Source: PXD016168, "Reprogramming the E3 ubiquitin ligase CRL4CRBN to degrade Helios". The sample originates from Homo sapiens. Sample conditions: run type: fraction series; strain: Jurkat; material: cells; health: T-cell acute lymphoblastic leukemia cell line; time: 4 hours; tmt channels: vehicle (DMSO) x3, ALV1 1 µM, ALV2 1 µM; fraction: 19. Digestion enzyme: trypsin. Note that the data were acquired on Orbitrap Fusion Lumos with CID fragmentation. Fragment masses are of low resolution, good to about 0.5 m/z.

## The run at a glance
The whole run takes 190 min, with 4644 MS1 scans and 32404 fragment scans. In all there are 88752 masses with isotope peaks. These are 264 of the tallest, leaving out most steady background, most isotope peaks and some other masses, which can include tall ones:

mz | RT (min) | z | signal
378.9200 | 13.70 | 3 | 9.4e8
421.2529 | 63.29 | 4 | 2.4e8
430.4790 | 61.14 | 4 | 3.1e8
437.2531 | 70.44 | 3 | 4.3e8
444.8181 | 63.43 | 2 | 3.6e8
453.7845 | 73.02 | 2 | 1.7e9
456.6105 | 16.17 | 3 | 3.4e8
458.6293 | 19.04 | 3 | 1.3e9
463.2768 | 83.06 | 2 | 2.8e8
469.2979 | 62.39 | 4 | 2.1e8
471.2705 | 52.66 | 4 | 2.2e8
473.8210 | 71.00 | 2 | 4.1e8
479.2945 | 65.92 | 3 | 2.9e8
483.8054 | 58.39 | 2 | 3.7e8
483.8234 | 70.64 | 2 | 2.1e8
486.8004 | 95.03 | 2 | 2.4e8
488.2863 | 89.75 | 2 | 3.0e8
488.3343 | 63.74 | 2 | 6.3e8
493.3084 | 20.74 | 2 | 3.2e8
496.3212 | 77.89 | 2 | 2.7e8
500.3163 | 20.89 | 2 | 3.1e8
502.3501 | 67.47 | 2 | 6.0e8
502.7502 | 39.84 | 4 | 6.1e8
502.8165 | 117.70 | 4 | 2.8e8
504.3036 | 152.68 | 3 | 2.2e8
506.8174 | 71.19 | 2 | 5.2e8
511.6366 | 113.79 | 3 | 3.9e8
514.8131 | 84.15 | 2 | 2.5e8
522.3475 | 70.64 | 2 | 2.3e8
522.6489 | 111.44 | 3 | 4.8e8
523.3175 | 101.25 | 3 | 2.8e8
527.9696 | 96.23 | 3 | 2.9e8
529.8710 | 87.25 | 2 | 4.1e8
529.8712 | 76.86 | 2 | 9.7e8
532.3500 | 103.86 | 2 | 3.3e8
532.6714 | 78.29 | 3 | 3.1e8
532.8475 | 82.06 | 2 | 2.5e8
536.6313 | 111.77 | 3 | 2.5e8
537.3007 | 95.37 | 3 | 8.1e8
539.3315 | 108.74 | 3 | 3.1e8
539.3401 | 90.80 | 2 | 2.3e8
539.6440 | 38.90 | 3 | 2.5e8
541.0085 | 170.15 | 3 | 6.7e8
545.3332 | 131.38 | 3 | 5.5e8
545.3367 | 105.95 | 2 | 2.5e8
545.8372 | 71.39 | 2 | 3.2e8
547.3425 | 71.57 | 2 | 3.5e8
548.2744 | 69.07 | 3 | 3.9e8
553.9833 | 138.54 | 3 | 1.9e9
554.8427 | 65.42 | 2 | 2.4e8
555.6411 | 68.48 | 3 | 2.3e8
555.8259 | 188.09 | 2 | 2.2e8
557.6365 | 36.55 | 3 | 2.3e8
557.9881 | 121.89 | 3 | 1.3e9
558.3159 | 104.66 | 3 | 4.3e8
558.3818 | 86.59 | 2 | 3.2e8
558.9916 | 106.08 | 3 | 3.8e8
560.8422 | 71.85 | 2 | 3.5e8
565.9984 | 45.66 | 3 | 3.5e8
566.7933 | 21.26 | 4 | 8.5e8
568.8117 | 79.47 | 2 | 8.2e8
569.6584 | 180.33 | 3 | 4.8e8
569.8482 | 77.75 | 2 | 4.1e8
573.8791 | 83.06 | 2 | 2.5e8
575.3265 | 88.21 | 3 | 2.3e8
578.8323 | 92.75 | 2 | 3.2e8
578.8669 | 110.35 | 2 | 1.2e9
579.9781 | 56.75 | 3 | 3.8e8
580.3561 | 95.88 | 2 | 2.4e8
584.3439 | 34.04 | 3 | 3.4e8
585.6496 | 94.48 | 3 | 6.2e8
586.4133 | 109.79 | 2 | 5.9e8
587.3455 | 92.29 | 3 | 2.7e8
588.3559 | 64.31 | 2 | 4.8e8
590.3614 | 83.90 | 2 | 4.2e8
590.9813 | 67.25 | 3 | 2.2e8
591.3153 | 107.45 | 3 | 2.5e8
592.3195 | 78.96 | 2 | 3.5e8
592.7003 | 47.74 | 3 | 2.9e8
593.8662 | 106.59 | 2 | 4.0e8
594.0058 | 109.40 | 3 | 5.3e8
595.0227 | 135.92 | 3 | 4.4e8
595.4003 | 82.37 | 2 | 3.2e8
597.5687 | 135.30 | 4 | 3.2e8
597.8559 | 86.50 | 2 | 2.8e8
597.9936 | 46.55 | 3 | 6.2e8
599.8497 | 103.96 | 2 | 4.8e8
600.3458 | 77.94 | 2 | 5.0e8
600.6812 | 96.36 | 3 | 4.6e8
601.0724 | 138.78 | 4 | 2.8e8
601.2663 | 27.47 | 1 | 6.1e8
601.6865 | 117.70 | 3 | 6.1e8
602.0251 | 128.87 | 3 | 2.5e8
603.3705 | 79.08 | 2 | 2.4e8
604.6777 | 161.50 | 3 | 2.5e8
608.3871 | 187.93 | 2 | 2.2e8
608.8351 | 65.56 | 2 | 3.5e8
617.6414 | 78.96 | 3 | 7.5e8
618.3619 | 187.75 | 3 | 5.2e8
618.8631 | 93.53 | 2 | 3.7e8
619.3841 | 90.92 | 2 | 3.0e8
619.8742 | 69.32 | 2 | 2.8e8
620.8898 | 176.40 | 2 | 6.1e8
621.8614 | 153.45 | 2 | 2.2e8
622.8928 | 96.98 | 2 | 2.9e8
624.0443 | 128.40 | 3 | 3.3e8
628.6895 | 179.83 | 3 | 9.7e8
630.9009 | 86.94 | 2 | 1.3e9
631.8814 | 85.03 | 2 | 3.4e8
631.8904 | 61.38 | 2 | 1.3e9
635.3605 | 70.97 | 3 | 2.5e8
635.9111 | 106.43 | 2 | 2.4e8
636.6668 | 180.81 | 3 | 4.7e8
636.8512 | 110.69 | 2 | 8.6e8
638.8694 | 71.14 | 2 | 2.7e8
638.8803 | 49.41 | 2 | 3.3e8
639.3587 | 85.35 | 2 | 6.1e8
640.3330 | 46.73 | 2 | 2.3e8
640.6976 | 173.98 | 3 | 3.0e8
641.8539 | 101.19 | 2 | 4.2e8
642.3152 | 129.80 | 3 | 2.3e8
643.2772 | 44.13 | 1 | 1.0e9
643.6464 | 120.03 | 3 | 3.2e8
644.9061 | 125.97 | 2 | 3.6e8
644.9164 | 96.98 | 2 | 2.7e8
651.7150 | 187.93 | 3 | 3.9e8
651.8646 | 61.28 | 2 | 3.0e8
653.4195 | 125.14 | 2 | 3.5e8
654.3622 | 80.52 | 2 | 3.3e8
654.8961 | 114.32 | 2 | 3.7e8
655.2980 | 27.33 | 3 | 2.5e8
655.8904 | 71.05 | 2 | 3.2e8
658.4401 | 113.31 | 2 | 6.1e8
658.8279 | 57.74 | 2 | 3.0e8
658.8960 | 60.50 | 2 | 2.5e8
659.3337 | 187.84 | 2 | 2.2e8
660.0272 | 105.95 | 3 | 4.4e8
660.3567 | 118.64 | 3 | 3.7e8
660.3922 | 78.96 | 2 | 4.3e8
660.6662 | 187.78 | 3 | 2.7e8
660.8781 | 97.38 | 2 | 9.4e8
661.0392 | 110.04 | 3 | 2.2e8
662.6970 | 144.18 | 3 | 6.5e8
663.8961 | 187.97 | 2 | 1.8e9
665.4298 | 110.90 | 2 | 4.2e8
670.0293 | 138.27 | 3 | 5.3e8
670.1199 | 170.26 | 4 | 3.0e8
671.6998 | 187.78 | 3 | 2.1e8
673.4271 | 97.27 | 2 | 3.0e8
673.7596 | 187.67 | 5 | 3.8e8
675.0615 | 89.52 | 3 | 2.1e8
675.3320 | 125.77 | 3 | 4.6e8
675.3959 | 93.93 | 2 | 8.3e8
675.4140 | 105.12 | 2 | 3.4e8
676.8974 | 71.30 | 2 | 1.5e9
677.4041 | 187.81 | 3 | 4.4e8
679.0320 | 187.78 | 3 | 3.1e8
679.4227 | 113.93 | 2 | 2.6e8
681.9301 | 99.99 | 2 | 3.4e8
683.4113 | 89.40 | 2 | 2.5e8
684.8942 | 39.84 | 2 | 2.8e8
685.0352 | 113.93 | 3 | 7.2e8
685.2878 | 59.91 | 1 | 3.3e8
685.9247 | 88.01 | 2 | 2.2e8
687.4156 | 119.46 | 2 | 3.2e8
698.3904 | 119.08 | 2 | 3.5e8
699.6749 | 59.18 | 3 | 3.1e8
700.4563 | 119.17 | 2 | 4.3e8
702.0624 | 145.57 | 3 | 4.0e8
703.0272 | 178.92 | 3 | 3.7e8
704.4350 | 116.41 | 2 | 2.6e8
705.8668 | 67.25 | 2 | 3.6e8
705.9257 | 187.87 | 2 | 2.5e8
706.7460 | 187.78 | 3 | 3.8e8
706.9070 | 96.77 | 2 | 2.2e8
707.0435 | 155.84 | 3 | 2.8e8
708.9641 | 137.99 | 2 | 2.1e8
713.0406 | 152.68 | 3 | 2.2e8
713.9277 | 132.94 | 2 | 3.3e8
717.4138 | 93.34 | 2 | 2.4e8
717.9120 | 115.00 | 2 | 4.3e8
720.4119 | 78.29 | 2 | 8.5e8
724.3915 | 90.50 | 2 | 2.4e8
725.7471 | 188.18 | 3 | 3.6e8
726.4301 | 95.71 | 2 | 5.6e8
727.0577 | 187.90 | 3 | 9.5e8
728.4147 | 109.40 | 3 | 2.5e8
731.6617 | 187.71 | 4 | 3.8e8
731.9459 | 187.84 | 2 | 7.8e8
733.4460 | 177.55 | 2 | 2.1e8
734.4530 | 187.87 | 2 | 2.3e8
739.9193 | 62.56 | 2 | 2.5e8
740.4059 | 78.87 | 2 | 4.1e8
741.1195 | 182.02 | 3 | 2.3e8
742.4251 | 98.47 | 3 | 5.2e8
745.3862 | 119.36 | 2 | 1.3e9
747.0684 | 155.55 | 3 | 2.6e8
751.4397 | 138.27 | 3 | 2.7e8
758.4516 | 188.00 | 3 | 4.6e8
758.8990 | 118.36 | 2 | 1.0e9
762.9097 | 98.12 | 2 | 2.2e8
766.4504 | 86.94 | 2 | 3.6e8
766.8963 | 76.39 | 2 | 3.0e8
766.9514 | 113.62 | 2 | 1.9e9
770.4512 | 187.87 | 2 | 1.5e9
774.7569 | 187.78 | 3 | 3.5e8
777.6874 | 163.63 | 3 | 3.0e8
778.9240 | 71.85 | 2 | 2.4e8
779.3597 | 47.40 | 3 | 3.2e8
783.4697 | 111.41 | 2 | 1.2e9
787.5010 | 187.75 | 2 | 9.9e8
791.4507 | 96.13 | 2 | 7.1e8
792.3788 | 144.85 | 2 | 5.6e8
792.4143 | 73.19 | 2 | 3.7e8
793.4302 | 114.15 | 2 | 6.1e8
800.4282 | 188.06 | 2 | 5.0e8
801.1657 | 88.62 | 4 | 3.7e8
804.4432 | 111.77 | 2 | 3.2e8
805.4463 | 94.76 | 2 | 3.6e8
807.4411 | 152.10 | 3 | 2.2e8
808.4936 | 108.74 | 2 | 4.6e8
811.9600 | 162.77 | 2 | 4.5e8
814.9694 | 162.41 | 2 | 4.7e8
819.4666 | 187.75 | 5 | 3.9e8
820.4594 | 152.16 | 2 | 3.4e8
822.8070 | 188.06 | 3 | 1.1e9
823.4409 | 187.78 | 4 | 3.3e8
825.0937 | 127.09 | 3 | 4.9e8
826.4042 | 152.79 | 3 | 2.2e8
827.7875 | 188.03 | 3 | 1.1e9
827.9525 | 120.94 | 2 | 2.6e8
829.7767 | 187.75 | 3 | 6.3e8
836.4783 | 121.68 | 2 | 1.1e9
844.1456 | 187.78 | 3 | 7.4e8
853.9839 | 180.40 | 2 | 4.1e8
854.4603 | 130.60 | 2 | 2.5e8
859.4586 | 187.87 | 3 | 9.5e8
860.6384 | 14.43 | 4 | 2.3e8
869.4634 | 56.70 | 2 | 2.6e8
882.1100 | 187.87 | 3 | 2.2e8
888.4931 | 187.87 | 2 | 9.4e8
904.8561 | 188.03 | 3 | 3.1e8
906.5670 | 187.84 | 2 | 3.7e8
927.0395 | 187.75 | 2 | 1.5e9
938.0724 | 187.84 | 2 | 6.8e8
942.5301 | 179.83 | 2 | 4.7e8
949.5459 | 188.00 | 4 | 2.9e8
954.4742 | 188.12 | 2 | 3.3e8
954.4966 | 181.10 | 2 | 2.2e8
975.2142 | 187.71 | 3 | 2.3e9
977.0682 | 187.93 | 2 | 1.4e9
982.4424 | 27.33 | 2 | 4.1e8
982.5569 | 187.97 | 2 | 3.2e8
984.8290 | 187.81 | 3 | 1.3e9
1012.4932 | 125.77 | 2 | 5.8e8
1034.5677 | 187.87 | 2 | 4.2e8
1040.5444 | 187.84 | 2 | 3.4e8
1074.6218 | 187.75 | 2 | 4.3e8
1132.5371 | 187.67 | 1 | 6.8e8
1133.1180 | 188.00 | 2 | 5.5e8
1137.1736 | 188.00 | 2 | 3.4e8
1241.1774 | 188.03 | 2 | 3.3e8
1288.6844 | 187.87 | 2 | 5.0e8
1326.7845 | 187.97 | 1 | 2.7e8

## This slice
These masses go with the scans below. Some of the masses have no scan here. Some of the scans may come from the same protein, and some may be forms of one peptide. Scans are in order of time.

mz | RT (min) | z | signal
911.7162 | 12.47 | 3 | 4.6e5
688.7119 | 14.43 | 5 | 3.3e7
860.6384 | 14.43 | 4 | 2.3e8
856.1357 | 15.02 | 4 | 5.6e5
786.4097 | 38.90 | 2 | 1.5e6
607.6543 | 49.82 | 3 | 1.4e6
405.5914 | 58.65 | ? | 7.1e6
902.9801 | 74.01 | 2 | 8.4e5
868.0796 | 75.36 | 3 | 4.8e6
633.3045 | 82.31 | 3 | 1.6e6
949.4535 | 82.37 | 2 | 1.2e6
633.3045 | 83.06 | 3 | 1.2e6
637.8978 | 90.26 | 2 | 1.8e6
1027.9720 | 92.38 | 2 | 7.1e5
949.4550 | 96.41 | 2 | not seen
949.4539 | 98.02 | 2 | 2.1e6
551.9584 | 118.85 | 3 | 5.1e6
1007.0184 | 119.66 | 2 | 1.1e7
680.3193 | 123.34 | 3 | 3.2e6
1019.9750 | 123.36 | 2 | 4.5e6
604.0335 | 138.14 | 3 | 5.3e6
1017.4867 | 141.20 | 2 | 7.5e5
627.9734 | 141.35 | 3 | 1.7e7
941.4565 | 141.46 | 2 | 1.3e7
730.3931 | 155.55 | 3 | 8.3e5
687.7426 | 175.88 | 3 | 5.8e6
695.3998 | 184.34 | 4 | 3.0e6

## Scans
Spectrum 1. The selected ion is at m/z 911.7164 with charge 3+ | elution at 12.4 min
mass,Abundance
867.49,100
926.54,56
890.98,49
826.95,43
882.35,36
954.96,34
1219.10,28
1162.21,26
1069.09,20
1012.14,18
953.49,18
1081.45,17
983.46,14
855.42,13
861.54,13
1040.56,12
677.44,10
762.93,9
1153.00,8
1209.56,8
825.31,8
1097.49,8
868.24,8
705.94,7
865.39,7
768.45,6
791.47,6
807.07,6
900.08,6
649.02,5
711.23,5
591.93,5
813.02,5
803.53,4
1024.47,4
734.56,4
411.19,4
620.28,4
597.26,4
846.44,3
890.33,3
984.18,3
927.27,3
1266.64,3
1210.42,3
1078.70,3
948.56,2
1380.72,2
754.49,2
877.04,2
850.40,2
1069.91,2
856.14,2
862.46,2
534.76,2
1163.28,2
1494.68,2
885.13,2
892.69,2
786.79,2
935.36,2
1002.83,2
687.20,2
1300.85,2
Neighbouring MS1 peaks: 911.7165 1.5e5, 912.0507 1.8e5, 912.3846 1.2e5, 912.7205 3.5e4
Marked peaks:
411.19  y3
534.76  b8++
591.93  b10++
597.26  y5
620.28  b11++
677.44  b13++
705.94  b14++
711.23  y7
734.56  b15++
762.93  b16++
768.45  y8
791.47  b17++
803.53  b6
825.31  y9
826.95  b18++
846.44  b19-H2O++
855.42  b19++
865.39  y10-NH3
882.35  y10
890.98  b20++
926.54  b21++
953.49  y11
954.96  b22++
983.46  b23++
1012.14  b24++
1024.47  y12
1040.56  b25++ or a8
1069.09  b26++
1081.45  y13
1153.00  b28-H2O++
1162.21  b28++
1209.56  y15
1210.42  y15 M+1
1219.10  b29++
1266.64  y16
1494.68  y20
Call: [+229.1629]-TDNAGDQHGGGGGGGGGAGAAGGGGGGENYD (confidence 99%)
Protein: Heterogeneous nuclear ribonucleoprotein L (HNRNPL, P14866)

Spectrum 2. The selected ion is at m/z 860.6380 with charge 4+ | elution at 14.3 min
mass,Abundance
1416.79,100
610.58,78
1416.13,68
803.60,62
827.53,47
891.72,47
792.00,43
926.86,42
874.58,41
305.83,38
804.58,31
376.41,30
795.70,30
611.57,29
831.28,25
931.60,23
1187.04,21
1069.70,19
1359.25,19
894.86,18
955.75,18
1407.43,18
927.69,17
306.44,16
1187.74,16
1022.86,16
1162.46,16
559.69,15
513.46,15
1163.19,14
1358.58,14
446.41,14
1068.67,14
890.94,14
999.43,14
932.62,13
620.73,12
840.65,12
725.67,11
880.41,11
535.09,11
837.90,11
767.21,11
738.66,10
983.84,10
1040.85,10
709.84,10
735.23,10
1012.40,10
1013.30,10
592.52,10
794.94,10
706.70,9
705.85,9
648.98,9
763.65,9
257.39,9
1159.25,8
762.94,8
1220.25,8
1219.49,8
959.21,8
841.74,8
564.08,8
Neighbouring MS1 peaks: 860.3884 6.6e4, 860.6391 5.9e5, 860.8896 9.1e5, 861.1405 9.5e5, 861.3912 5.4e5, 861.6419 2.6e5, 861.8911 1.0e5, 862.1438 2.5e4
Against scan 1, the neutral mass is about 706.40 Da heavier. Recurring here: scan 1's b8++, b16++, b20++, b21++, b23++, b24++, b28++ and b29++.
Marked peaks:
257.39  y2++
305.83  y3++
376.41  y1
446.41  b2
513.46  y2
535.09  b8++
559.69  y7++
610.58  y3
611.57  y3 M+1
620.73  y18+++ or b11++
648.98  b12++
725.67  y4
762.94  b16++
803.60  b6
804.58  b6 M+1
840.65  y5
841.74  y5 M+1
890.94  b20++
894.86  y17++
926.86  b21++
931.60  b7
932.62  b7 M+1
983.84  b23++
1012.40  b24++
1040.85  b25++
1068.67  b8
1162.46  b28++
1219.49  b29++
Call: [+229.1629]-TDNAGDQHGGGGGGGGGAGAAGGGGGGENYDDPHK[+229.1629] (confidence 99%)
Protein: Heterogeneous nuclear ribonucleoprotein L (HNRNPL, P14866)

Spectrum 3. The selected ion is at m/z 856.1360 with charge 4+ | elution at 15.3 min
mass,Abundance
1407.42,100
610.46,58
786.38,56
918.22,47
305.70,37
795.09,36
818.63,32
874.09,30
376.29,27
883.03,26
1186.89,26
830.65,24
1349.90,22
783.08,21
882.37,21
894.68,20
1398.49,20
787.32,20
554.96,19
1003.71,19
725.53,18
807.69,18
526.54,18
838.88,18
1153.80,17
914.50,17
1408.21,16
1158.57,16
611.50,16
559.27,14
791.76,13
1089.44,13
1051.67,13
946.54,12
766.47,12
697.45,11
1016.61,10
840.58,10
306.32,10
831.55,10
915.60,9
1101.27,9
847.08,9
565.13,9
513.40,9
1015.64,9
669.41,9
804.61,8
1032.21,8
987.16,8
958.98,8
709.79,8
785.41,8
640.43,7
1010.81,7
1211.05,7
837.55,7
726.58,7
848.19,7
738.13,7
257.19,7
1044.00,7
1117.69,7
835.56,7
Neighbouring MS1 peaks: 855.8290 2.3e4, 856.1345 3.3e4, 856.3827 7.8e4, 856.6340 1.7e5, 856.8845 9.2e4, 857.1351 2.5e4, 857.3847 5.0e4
Marked peaks:
257.19  y2++
305.70  y3++
376.29  y1
513.40  y2
610.46  y3
725.53  y4
726.58  y4 M+1
738.13  y12++
766.47  y13++ or y26-H2O+++
785.41  b6
791.76  y27+++
795.09  y14++
830.65  y15++
840.58  y5
882.37  b20++
894.68  y17++
987.16  y20++
1003.71  y6
1015.64  y21++
1044.00  y22++
1089.44  b9-H2O
1101.27  y24++
1117.69  y7
1186.89  y27++
Call: [+229.1629]-T[-18.0106]DNAGDQHGGGGGGGGGAGAAGGGGGGENYDDPHK[+229.1629] (confidence 30%); or [+229.1629]-TDNAGD[-18.0106]QHGGGGGGGGGAGAAGGGGGGENYDDPHK[+229.1629] (confidence 30%); or [+229.1629]-TD[-18.0106]NAGDQHGGGGGGGGGAGAAGGGGGGENYDDPHK[+229.1629] (confidence 30%); or something unlisted (confidence 10%)
Protein: Heterogeneous nuclear ribonucleoprotein L (HNRNPL, P14866)

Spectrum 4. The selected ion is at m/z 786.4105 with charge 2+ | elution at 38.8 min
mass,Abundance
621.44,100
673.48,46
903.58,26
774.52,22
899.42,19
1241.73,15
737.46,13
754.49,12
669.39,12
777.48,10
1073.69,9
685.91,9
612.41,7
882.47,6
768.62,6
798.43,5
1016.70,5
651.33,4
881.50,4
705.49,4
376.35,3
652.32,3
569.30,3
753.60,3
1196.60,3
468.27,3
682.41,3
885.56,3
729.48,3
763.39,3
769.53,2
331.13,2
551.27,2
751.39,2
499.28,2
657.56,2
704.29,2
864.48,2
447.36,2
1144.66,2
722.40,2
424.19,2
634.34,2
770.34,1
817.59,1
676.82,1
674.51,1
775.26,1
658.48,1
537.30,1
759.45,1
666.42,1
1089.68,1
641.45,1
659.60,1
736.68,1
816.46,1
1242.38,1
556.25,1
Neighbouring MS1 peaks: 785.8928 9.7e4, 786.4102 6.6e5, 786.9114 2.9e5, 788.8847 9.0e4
Marked peaks:
331.13  b3
376.35  y1
447.36  y2
499.28  b5
556.25  b6
612.41  y10-H2O++
621.44  y10++
651.33  b7-H2O
669.39  b7
673.48  y4
674.51  y4 M+1
685.91  y11++
729.48  y12++
774.52  y5
777.48  precursor-H2O++
798.43  b8
881.50  b9-H2O
882.47  b9-NH3
885.56  y6-H2O
899.42  b9
903.58  y6
1016.70  y7
1073.69  y8
1196.60  b12
1241.73  y10
Call: NSEPAGLETPEAK[+229.1629] (confidence 99%)
Protein: Bifunctional glutamate/proline--tRNA ligase (EPRS1, P07814)

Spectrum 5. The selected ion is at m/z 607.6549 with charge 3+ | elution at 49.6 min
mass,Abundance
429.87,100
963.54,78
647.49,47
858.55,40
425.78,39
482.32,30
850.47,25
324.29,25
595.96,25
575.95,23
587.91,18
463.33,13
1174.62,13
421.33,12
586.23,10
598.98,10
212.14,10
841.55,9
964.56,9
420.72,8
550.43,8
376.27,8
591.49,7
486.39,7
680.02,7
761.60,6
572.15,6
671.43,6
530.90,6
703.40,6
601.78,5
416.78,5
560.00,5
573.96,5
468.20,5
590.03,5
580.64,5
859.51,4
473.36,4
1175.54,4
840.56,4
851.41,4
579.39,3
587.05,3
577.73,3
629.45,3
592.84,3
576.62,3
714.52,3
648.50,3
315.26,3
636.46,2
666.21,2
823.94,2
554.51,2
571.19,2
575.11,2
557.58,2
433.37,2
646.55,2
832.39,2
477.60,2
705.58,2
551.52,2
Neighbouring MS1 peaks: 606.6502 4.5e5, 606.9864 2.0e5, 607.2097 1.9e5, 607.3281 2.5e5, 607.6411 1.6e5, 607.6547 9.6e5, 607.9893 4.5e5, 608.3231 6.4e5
Marked peaks:
324.29  y4++
376.27  y1
420.72  y6-H2O++
425.78  b5++
429.87  y6++
463.33  y2
473.36  b6-H2O++
482.32  b6++
486.39  y7++
530.90  b7++
550.43  y3
551.52  y3 M+1
560.00  y8++
587.91  b8++
629.45  y4-H2O
636.46  b9++
647.49  y4
648.50  y4 M+1
680.02  b10++
703.40  b4
714.52  b11-H2O++
761.60  y5
832.39  b5-H2O
840.56  y6-H2O
841.55  y6-NH3
850.47  b5
851.41  b5 M+1
858.55  y6
859.51  y6 M+1
963.54  b6
964.56  b6 M+1
1174.62  b8
1175.54  b8 M+1
Call: [+229.1629]-EDTQM[+15.9949]LPNPSSK[+229.1629] (confidence 99%)
Protein: PHD finger protein 20-like protein 1 (PHF20L1, A8MW92)

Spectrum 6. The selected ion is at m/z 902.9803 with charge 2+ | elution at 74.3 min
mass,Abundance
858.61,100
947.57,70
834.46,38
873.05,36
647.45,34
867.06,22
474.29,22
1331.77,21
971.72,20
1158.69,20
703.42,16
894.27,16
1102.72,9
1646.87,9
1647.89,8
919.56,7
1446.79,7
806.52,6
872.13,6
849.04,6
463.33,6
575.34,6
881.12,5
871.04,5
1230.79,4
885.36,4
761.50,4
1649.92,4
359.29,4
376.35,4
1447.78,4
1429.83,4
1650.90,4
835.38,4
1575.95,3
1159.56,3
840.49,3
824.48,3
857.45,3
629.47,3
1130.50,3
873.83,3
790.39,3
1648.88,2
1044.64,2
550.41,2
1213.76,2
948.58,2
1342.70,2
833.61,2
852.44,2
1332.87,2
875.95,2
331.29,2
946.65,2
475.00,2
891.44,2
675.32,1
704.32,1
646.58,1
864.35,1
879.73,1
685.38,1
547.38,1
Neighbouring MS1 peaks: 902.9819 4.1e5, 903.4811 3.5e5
Relative to scan 5, this peptide measures about 16.00 Da lighter. The peaks in common include scan 5's b4, y1, y2, y3, y4, y5 and y6. Shifted by that mass: that scan's b5 to 834.46, b6 to 947.57, b8 to 1158.69.
Marked peaks:
331.29  a1
376.35  y1
463.33  y2
474.29  b2
547.38  a3
550.41  y3
575.34  b3
629.47  y4-H2O
647.45  y4
685.38  b4-H2O
703.42  b4
704.32  b4 M+1
761.50  y5
806.52  a5
834.46  b5
835.38  b5 M+1
840.49  y6-H2O
858.61  y6
894.27  precursor-H2O++
919.56  a6
947.57  b6
948.58  b6 M+1
971.72  y7
1044.64  b7
1102.72  y8
1158.69  b8
1159.56  b8 M+1
1213.76  y9-NH3
1230.79  y9
1331.77  y10
1332.87  y10 M+1
1342.70  b10
1446.79  y11
1447.78  y11 M+1
Call: [+229.1629]-EDTQMLPNPSSK[+229.1629] (confidence 99%)
Protein: PHD finger protein 20-like protein 1 (PHF20L1, A8MW92)

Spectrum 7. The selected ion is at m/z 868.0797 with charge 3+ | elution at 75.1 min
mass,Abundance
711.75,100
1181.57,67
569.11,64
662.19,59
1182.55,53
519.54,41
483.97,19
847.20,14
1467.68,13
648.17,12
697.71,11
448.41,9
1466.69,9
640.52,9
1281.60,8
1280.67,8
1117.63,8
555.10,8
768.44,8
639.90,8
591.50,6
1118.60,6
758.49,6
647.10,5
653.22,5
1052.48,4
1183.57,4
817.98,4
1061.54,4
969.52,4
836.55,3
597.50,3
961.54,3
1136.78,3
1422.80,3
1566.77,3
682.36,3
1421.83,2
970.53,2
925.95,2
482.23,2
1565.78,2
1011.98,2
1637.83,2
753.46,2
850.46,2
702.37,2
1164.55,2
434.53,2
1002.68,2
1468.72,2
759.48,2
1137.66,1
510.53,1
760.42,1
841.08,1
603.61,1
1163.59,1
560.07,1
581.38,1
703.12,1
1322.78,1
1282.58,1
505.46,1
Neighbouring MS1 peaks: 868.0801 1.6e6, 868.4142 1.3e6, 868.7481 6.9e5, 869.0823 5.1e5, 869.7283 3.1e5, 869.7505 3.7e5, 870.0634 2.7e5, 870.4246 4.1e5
Marked peaks:
448.41  b6++
483.97  b7++
519.54  b8++
569.11  b9++
591.50  y10++
640.52  y11++
662.19  b10++
682.36  y5
711.75  b11++
758.49  b5
759.48  b5 M+1
969.52  y8
970.53  y8 M+1
1181.57  y10
1182.55  y10 M+1
1280.67  y11
1281.60  y11 M+1
1322.78  b10
1421.83  b11
1466.69  y12
1565.78  y13
Call: [+229.1629]-TPSNEHAAVWVPDSEATVC[+57.0215]M[+15.9949]R (confidence 99%)
Protein: Pleckstrin homology domain-containing family F member 2 (PLEKHF2, Q9H8W4)

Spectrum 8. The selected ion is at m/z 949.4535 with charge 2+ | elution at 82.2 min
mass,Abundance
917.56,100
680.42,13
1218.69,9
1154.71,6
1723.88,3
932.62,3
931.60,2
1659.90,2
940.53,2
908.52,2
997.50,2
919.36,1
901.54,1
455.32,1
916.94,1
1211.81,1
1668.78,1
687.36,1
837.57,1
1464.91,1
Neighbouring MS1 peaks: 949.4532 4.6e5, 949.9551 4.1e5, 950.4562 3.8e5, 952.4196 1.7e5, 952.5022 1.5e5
Marked peaks:
455.32  b3
680.42  y6
901.54  b7
940.53  precursor-H2O++
997.50  y9
1218.69  b10
1723.88  b15
Call: [+229.1629]-PGAAM[+15.9949]VEMADGYAVDR (confidence 90%)
Protein: Heterogeneous nuclear ribonucleoprotein L (HNRNPL, P14866)

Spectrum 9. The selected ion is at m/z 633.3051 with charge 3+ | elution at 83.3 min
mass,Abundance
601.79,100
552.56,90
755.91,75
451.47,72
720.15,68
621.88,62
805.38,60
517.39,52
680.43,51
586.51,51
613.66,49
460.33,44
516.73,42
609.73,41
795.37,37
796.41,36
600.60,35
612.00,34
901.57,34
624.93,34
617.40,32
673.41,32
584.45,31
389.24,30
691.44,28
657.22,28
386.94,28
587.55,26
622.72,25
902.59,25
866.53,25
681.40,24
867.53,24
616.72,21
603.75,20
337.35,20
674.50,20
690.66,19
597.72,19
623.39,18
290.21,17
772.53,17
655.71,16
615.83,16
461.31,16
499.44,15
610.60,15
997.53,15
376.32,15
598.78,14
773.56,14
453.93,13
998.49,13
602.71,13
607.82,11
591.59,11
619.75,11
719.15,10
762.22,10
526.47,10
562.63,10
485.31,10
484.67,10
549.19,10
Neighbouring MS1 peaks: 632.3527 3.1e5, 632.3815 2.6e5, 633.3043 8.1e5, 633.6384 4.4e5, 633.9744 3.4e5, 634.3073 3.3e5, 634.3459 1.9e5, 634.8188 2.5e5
The same neutral mass as scan 8, in a different charge state. The peaks in common include that scan's b7, y6 and y9.
Marked peaks:
290.21  y2
389.24  y3
460.33  y4
461.31  y4 M+1
499.44  y9++
516.73  b8++
526.47  b4
552.56  b9++
609.73  b10++
613.66  y11++
623.39  y5
673.41  b5
680.43  y6
681.40  y6 M+1
720.15  b12++
772.53  b6
795.37  y7
805.38  b14++
866.53  y8
901.57  b7
902.59  b7 M+1
997.53  y9
Call: [+229.1629]-PGAAM[+15.9949]VEMADGYAVDR (confidence 98%)
Protein: Heterogeneous nuclear ribonucleoprotein L (HNRNPL, P14866)

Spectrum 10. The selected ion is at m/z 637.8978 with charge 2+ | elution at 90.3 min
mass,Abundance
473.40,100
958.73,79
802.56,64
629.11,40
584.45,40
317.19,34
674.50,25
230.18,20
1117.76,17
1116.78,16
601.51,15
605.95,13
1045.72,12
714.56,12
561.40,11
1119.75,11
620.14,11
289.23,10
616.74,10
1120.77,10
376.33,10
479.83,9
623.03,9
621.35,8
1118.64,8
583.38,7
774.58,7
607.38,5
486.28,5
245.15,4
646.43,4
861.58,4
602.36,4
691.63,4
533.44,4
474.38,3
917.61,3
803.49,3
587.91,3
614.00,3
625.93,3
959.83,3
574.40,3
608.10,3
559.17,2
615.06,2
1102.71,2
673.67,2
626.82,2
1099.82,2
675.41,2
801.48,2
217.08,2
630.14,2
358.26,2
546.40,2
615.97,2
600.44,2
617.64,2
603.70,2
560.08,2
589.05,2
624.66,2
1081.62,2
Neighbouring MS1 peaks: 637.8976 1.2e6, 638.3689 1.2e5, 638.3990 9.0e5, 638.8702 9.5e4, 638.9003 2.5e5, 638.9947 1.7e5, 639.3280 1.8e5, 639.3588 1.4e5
Marked peaks:
289.23  a1
317.19  b1
376.33  y1
473.40  y2
474.38  y2 M+1
479.83  y6++
533.44  a3
561.40  b3
583.38  y3-H2O
584.45  y3-NH3
601.51  y3
602.36  y3 M+1
629.11  precursor-H2O++
674.50  b4
675.41  b4 M+1
714.56  y4
774.58  a5
802.56  b5
803.49  b5 M+1
861.58  y5
958.73  y6
959.83  y6 M+1
Call: [+229.1629]-SPFLQPK[+229.1629] (confidence 99%)
Protein: FYVE and coiled-coil domain-containing protein 1 (FYCO1, Q9BQS8)

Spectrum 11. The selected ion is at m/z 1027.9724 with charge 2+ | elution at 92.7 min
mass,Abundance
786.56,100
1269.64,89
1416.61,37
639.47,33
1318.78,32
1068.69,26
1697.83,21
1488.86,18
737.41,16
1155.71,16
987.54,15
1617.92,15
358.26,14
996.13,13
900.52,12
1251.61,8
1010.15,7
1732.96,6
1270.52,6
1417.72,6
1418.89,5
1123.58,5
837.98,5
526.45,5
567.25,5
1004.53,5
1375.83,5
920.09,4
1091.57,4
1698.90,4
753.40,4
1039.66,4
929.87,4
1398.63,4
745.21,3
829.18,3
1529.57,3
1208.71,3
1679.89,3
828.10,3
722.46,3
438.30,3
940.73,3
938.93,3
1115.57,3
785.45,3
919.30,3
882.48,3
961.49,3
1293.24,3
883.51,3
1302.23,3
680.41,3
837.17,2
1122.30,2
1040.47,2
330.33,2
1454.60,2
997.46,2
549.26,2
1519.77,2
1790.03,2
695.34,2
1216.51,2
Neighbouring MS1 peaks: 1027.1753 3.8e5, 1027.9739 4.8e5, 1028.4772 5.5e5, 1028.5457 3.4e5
Marked peaks:
330.33  a1
358.26  b1
526.45  b3
549.26  y5-H2O
567.25  y5
639.47  b4
680.41  y6
737.41  y7
786.56  b5
882.48  y8-H2O
900.52  y8
940.73  b7
987.54  y9
1068.69  b8
1115.57  y10
1155.71  b9
1251.61  y12-H2O
1269.64  y12
1270.52  y12 M+1
1318.78  b10
1375.83  b11
1398.63  y13-H2O
1416.61  y13
1417.72  y13 M+1
1488.86  b12
1617.92  b13
1679.89  y16-H2O
1697.83  y16
1698.90  y16 M+1
1732.96  b14
1790.03  b15
Call: [+229.1629]-QPAIM[+15.9949]PGQSYGLEDGSC[+57.0215] (confidence 99%)
Protein: Heterogeneous nuclear ribonucleoprotein L (HNRNPL, P14866)

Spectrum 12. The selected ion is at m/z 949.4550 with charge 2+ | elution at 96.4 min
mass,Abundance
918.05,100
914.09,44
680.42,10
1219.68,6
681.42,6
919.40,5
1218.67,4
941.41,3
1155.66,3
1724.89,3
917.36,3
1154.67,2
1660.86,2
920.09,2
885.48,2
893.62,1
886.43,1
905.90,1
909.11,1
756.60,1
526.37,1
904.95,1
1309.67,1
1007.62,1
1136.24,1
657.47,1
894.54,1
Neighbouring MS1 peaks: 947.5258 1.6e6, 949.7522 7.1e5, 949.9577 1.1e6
Marked peaks:
526.37  b4
657.47  b5
680.42  y6
681.42  y6 M+1
756.60  b6
1218.67  b10
Call: [+229.1629]-PGAAMVEM[+15.9949]ADGYAVDR (confidence 90%)
Protein: Heterogeneous nuclear ribonucleoprotein L (HNRNPL, P14866)

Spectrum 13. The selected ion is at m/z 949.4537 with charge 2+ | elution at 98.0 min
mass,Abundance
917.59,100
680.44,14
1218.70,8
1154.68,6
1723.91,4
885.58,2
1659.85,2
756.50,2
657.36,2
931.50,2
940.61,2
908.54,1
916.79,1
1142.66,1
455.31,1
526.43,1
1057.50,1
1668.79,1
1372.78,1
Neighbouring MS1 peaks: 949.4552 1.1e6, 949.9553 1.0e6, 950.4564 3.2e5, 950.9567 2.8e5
The same precursor as scan 8, but 16 min later. A modification may sit on another residue here, which would move the fragments between the two sites. Shared peaks include scan 8's b10, b15 and y6.
Marked peaks:
526.43  b4
680.44  y6
756.50  b6
885.58  b7
1218.70  b10
1723.91  b15
Call: [+229.1629]-PGAAMVEM[+15.9949]ADGYAVDR (confidence 90%)
Protein: Heterogeneous nuclear ribonucleoprotein L (HNRNPL, P14866)

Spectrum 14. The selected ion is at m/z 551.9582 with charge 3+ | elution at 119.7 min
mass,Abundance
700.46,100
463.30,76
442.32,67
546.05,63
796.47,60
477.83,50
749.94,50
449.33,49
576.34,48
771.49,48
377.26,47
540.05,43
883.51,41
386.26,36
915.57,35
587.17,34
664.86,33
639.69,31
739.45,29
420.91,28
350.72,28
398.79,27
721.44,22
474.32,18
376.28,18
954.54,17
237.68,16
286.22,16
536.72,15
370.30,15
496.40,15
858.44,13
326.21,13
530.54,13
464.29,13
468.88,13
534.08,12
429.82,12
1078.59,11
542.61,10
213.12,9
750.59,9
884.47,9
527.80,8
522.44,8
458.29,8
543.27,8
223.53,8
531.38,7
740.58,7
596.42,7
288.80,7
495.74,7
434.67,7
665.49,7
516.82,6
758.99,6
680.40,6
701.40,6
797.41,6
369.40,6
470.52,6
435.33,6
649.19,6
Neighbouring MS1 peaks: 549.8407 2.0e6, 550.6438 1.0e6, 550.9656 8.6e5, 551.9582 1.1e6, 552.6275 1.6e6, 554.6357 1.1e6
Marked peaks:
213.12  y2
237.68  b2++
286.22  b3++
288.80  y5++
326.21  y3
350.72  b4++
370.30  y6++
377.26  b1
398.79  y7++
420.91  b6-H2O++ or y12-H2O+++
429.82  b6++
442.32  y8++
449.33  b7-H2O++
458.29  b7++
463.30  y4
464.29  y4 M+1
468.88  y9-H2O++
474.32  b2
477.83  y9++
540.05  b8++
542.61  y10++
546.05  precursor-H2O+++
576.34  y5
596.42  b9++
639.69  y12++
664.86  b10++
700.46  b4
701.40  b4 M+1
721.44  b11++
739.45  y6
740.58  y6 M+1
749.94  b12++
771.49  b5
796.47  y7
797.41  y7 M+1
858.44  b6
883.51  y8
884.47  y8 M+1
915.57  b7
954.54  y9
1078.59  b8
Call: [+229.1629]-FPPEASGYLHIGH (confidence 99%)
Protein: Bifunctional glutamate/proline--tRNA ligase (EPRS1, P07814)

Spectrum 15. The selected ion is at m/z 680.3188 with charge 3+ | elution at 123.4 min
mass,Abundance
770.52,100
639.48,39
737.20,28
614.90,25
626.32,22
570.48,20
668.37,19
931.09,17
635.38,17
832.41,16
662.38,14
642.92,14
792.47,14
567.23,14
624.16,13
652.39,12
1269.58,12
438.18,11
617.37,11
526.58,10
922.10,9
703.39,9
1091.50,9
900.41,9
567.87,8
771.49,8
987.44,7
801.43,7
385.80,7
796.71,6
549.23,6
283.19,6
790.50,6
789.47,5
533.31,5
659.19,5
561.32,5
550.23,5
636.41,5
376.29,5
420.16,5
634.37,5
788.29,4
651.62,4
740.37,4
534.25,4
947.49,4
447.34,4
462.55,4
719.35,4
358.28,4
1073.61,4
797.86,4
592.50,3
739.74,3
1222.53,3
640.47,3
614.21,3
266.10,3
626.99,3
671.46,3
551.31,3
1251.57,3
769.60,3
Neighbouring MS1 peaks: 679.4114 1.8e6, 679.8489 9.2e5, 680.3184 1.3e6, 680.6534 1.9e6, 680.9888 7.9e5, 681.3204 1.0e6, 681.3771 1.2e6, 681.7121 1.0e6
Against scan 11, this peptide measures about 16.00 Da lighter. The peaks in common include scan 11's b1, b4, y5, y8, y9 and y12. Shifted by that mass: scan 11's b5 to 770.52.
Marked peaks:
266.10  y2
358.28  b1
420.16  y4-H2O
438.18  y4
561.32  b9-H2O++
567.23  y5
570.48  b9++
639.48  b4
640.47  b4 M+1
642.92  b10-H2O++
662.38  y6-H2O
671.46  b11-H2O++
719.35  y7-H2O
737.20  b12++ or y7
770.52  b5
771.49  b5 M+1
792.47  b13-H2O++
801.43  b13++
900.41  y8
922.10  b16-H2O++
931.09  b16++
987.44  y9
1251.57  y12-H2O
1269.58  y12
Call: [+229.1629]-QPAIMPGQSYGLEDGSC[+57.0215] (confidence 99%)
Protein: Heterogeneous nuclear ribonucleoprotein L (HNRNPL, P14866)

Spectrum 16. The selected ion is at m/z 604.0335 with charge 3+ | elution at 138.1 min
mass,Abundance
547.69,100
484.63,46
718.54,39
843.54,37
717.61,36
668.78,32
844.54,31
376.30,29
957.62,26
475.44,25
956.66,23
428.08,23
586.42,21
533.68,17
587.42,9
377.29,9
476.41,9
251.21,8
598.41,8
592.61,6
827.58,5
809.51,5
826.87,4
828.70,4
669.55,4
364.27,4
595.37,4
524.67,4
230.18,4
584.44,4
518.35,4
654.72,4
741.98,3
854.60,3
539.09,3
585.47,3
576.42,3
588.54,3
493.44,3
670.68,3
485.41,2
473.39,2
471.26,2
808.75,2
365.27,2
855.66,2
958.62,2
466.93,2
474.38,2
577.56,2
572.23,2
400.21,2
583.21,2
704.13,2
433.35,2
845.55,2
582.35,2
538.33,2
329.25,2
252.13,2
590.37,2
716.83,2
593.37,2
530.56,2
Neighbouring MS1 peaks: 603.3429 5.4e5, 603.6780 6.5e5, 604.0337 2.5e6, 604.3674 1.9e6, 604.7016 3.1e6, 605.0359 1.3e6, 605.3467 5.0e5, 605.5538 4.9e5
Marked peaks:
376.30  y1
377.29  y1 M+1
428.08  y5++
475.44  y2
476.41  y2 M+1
484.63  y6++
547.69  b9++
584.44  b4
586.42  y3-H2O
668.78  b11++
717.61  y4
843.54  b7
854.60  y5
855.66  y5 M+1
956.66  b8
Call: [+229.1629]-VAALGSDLHIEVK[+229.1629] (confidence 99%)
Protein: Butyrophilin subfamily 3 member A3 (BTN3A3, O00478)

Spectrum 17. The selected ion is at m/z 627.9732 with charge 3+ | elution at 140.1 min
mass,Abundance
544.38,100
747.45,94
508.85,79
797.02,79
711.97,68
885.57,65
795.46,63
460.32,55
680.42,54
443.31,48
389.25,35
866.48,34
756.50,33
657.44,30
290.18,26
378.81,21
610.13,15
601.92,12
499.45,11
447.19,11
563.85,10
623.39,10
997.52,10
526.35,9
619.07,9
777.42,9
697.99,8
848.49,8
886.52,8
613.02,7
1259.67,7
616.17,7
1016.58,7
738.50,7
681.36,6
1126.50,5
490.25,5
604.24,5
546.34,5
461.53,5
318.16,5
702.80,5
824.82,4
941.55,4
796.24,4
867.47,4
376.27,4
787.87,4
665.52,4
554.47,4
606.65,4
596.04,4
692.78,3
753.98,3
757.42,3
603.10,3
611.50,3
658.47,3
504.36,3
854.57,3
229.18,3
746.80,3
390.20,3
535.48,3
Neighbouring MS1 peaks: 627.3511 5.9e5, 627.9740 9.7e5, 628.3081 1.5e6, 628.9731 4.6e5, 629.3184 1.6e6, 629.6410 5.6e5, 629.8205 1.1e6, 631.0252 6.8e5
Against scan 8, the neutral mass is about 15.99 Da lighter. Shared peaks include scan 8's y6 and y9. Moved by the same mass: that scan's b7 to 885.57.
Marked peaks:
290.18  y2
378.81  b6++
389.25  y3
390.20  y3 M+1
443.31  y4-NH3 or b7++
460.32  y4
490.25  y9-H2O++
499.45  y9++
508.85  b8++
526.35  b4
535.48  b9-H2O++
544.38  b9++
563.85  y10++
601.92  b10++
623.39  y5
657.44  b5
658.47  b5 M+1
680.42  y6
681.36  y6 M+1
711.97  b12++
747.45  b13++
756.50  b6
757.42  b6 M+1
777.42  y7-H2O
795.46  y7
797.02  b14++
848.49  y8-H2O
854.57  b15++
866.48  y8
885.57  b7
886.52  b7 M+1
997.52  y9
1016.58  b8
1126.50  y10
1259.67  b11
Call: [+229.1629]-PGAAMVEMADGYAVDR (confidence 99%)
Protein: Heterogeneous nuclear ribonucleoprotein L (HNRNPL, P14866)

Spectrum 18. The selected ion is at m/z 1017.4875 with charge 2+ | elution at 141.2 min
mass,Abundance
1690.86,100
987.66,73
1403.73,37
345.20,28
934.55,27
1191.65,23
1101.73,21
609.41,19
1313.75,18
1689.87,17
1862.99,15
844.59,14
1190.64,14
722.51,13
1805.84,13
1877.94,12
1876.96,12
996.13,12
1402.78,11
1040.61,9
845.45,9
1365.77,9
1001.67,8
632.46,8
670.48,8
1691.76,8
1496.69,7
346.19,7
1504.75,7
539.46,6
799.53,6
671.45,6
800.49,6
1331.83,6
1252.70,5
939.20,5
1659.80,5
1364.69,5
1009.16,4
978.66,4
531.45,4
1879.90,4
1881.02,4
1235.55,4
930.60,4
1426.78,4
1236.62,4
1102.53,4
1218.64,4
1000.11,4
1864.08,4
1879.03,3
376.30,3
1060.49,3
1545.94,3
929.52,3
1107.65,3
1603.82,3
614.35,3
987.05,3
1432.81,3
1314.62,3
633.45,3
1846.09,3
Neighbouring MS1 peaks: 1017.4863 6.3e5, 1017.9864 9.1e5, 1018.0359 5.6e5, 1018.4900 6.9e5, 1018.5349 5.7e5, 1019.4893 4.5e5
Marked peaks:
345.20  b1
376.30  y1
531.45  b3
539.46  y2
614.35  b4-H2O
632.46  b4
633.45  b4 M+1
670.48  y3
799.53  y4
844.59  b6
845.45  b6 M+1
1190.64  y7
1218.64  b9-NH3
1235.55  b9
1364.69  b10
1402.78  y9
1689.87  y12
Call: [+229.1629]-N[+0.9840]SVTPDMMEEMYK[+229.1629] (confidence 99%)
Protein: Large ribosomal subunit protein uL18 (RPL5, P46777)

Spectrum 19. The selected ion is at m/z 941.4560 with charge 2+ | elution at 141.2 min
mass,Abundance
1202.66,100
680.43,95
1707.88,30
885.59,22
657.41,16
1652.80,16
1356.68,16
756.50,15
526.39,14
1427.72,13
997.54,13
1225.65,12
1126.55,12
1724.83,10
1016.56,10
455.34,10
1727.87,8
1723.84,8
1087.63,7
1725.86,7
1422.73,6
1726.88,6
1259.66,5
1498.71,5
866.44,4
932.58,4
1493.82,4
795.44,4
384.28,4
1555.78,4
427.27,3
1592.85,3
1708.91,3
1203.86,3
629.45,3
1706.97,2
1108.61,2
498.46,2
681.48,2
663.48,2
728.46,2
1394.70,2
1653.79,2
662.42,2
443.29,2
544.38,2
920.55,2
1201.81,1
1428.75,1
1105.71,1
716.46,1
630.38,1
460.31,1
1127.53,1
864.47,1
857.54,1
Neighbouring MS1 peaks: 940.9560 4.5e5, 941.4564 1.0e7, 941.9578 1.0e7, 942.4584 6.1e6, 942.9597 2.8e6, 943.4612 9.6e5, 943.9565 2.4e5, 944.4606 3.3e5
Same neutral mass as scan 17, in a different charge state. The peaks in common include that scan's b8, b11, y4, y6, y7, y8, y9 and y10.
Marked peaks:
384.28  b2
427.27  a3
455.34  b3
460.31  y4
498.46  a4
526.39  b4
629.45  a5
657.41  b5
662.42  y6-H2O
680.43  y6
681.48  y6 M+1
756.50  b6
795.44  y7
866.44  y8
885.59  b7
932.58  precursor-H2O++
997.54  y9
1016.56  b8
1087.63  b9
1108.61  y10-H2O
1126.55  y10
1127.53  y10 M+1
1202.66  b10
1225.65  y11
1259.66  b11
1356.68  y12
1422.73  b12
1427.72  y13
1428.75  y13 M+1
1493.82  b13
1498.71  y14
1555.78  y15
1592.85  b14
1707.88  b15
1708.91  b15 M+1
Call: [+229.1629]-PGAAMVEMADGYAVDR (confidence 99%)
Protein: Heterogeneous nuclear ribonucleoprotein L (HNRNPL, P14866)

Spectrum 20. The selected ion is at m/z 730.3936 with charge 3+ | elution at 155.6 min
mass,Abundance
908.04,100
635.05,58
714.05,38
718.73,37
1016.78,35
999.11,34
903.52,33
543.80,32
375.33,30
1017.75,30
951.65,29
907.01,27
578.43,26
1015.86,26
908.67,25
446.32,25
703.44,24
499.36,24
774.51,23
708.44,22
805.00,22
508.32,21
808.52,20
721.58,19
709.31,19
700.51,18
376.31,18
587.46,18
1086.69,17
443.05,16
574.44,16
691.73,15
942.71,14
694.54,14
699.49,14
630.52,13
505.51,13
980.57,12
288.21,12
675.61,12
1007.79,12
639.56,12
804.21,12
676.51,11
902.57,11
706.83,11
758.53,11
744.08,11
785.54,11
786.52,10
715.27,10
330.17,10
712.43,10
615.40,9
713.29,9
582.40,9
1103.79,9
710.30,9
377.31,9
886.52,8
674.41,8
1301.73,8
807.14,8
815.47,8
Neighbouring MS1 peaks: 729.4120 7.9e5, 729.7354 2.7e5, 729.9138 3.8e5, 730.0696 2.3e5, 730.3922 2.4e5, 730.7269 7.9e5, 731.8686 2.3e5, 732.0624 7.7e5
Marked peaks:
288.21  y2
375.33  y3
446.32  y4 or b2
499.36  b3-H2O
543.80  b9++
574.44  y5
578.43  b10-H2O++
587.46  b10++
630.52  b4
635.05  b11-H2O++
699.49  b12-H2O++
703.44  y6
708.44  b12++
744.08  b13++
758.53  b5
774.51  y7
808.52  b14++
815.47  b6
886.52  y8-NH3
902.57  b7
903.52  y8
908.04  b16++
942.71  b17-H2O++
951.65  b17++
999.11  b18-H2O++
1016.78  y9
1086.69  b9
1103.79  y10
Call: [+229.1629]-ESAIQGSLASLEAEQASIR (confidence 99%)
Protein: FYVE and coiled-coil domain-containing protein 1 (FYCO1, Q9BQS8)

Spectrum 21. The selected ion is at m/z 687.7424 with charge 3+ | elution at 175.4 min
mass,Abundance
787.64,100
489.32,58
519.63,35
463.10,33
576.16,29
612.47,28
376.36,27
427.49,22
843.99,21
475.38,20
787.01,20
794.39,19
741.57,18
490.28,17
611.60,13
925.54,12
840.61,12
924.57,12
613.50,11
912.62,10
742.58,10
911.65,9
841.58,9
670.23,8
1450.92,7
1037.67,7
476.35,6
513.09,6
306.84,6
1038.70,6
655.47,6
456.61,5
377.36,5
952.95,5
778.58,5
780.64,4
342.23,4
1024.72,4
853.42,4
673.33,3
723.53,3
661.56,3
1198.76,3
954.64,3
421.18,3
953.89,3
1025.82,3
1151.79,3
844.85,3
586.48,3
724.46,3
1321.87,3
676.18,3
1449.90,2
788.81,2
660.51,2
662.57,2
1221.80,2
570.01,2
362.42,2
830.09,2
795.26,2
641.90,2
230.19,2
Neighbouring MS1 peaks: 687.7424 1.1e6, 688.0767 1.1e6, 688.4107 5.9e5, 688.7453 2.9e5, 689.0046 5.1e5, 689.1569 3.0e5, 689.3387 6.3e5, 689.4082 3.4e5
Marked peaks:
306.84  y3++
376.36  y1
377.36  y1 M+1
427.49  b7++
463.10  b8++
475.38  y2
476.35  y2 M+1
489.32  b3
490.28  b3 M+1
513.09  y7++
519.63  b9++
576.16  b10++
586.48  b4
611.60  b11++
612.47  y3
613.50  y3 M+1
655.47  a5
723.53  y4-H2O
741.57  y4
742.58  y4 M+1
787.01  y13++
794.39  b14++
840.61  y5
853.42  b7
911.65  y6
924.57  b8
1024.72  y7
1025.82  y7 M+1
1037.67  b9
1221.80  b11
1449.90  b13
Call: [+229.1629]-SGDPPLGALLAVEHVK[+229.1629] (confidence 99%)
Protein: Bifunctional glutamate/proline--tRNA ligase (EPRS1, P07814)

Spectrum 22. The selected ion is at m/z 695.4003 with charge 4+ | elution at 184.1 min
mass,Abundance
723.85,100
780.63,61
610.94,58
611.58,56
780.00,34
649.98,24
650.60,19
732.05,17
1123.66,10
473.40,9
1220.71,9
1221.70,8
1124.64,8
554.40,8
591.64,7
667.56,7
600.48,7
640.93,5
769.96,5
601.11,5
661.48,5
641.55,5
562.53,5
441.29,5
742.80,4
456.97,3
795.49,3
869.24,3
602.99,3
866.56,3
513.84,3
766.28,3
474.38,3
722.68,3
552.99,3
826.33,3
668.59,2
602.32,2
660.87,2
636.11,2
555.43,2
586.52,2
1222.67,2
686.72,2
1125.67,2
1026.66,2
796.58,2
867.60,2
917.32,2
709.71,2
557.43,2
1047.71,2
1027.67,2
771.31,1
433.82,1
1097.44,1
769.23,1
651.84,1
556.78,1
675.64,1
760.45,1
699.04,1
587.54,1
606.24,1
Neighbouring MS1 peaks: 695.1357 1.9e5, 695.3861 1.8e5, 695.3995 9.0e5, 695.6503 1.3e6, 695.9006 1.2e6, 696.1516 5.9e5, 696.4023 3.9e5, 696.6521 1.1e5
Marked peaks:
441.29  y3
456.97  b4++
554.40  y4
555.43  y4 M+1
562.53  y9++
600.48  b7++
610.94  y10++
649.98  b8++
686.72  b2
723.85  b9++
732.05  y12-H2O++
780.00  b10++
795.49  y6
796.58  y6 M+1
866.56  y7
867.60  y7 M+1
1123.66  y9
1124.64  y9 M+1
1220.71  y10
1221.70  y10 M+1
Call: [+229.1629]-K[+229.1629]VPELSSVFLPPC[+57.0215]AQLLHER (confidence 99%)
Protein: AP-1 complex subunit gamma-like 2 (AP1G2, O75843)

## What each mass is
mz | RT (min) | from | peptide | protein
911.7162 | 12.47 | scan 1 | [+229.1629]-TDNAGDQHGGGGGGGGGAGAAGGGGGGENYD | HNRNPL
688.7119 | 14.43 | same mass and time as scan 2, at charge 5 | [+229.1629]-TDNAGDQHGGGGGGGGGAGAAGGGGGGENYDDPHK[+229.1629] | HNRNPL
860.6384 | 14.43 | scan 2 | [+229.1629]-TDNAGDQHGGGGGGGGGAGAAGGGGGGENYDDPHK[+229.1629] | HNRNPL
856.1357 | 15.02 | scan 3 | [+229.1629]-T[-18.0106]DNAGDQHGGGGGGGGGAGAAGGGGGGENYDDPHK[+229.1629] (site uncertain) | HNRNPL
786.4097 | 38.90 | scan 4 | NSEPAGLETPEAK[+229.1629] | EPRS1
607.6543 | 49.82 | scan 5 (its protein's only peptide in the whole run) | [+229.1629]-EDTQM[+15.9949]LPNPSSK[+229.1629] | PHF20L1 (rests on one peptide)
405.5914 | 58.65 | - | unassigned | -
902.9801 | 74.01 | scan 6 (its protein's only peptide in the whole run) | [+229.1629]-EDTQMLPNPSSK[+229.1629] | PHF20L1 (rests on one peptide)
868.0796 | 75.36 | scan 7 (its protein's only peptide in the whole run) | [+229.1629]-TPSNEHAAVWVPDSEATVC[+57.0215]M[+15.9949]R | PLEKHF2 (rests on one peptide)
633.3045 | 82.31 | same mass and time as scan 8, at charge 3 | [+229.1629]-PGAAM[+15.9949]VEMADGYAVDR | HNRNPL
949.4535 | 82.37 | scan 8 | [+229.1629]-PGAAM[+15.9949]VEMADGYAVDR | HNRNPL
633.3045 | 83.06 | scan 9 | [+229.1629]-PGAAM[+15.9949]VEMADGYAVDR | HNRNPL
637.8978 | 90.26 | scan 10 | [+229.1629]-SPFLQPK[+229.1629] | FYCO1
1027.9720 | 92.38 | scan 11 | [+229.1629]-QPAIM[+15.9949]PGQSYGLEDGSC[+57.0215] | HNRNPL
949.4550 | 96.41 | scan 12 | [+229.1629]-PGAAMVEM[+15.9949]ADGYAVDR | HNRNPL
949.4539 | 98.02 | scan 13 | [+229.1629]-PGAAMVEM[+15.9949]ADGYAVDR | HNRNPL
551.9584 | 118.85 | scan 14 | [+229.1629]-FPPEASGYLHIGH | EPRS1
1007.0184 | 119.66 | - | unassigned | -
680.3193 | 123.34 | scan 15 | [+229.1629]-QPAIMPGQSYGLEDGSC[+57.0215] | HNRNPL
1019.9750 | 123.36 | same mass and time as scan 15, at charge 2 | [+229.1629]-QPAIMPGQSYGLEDGSC[+57.0215] | HNRNPL
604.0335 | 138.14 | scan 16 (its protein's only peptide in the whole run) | [+229.1629]-VAALGSDLHIEVK[+229.1629] | BTN3A3 (rests on one peptide)
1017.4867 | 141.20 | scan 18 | [+229.1629]-N[+0.9840]SVTPDMMEEMYK[+229.1629] | RPL5
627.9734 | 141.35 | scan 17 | [+229.1629]-PGAAMVEMADGYAVDR | HNRNPL
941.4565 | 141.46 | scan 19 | [+229.1629]-PGAAMVEMADGYAVDR | HNRNPL
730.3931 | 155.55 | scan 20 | [+229.1629]-ESAIQGSLASLEAEQASIR | FYCO1
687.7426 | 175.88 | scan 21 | [+229.1629]-SGDPPLGALLAVEHVK[+229.1629] | EPRS1
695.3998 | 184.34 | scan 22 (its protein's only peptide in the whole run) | [+229.1629]-K[+229.1629]VPELSSVFLPPC[+57.0215]AQLLHER | AP1G2 (rests on one peptide)

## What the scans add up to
- Scans 1, 2, 3, 8, 9, 11, 12, 13, 15, 17 and 19: 4 peptides of Heterogeneous nuclear ribonucleoprotein L (HNRNPL, P14866). These scans cover residues 63-97, 419-434 and 456-472 of its 589 residues.
- Scans 4, 14 and 21: 3 peptides of Bifunctional glutamate/proline--tRNA ligase (EPRS1, P07814). These scans cover residues 10-25, 202-214 and 890-902 of its 1512 residues.
- Scans 10 and 20: 2 peptides of FYVE and coiled-coil domain-containing protein 1 (FYCO1, Q9BQS8). These scans cover residues 139-145 and 653-671 of its 1478 residues.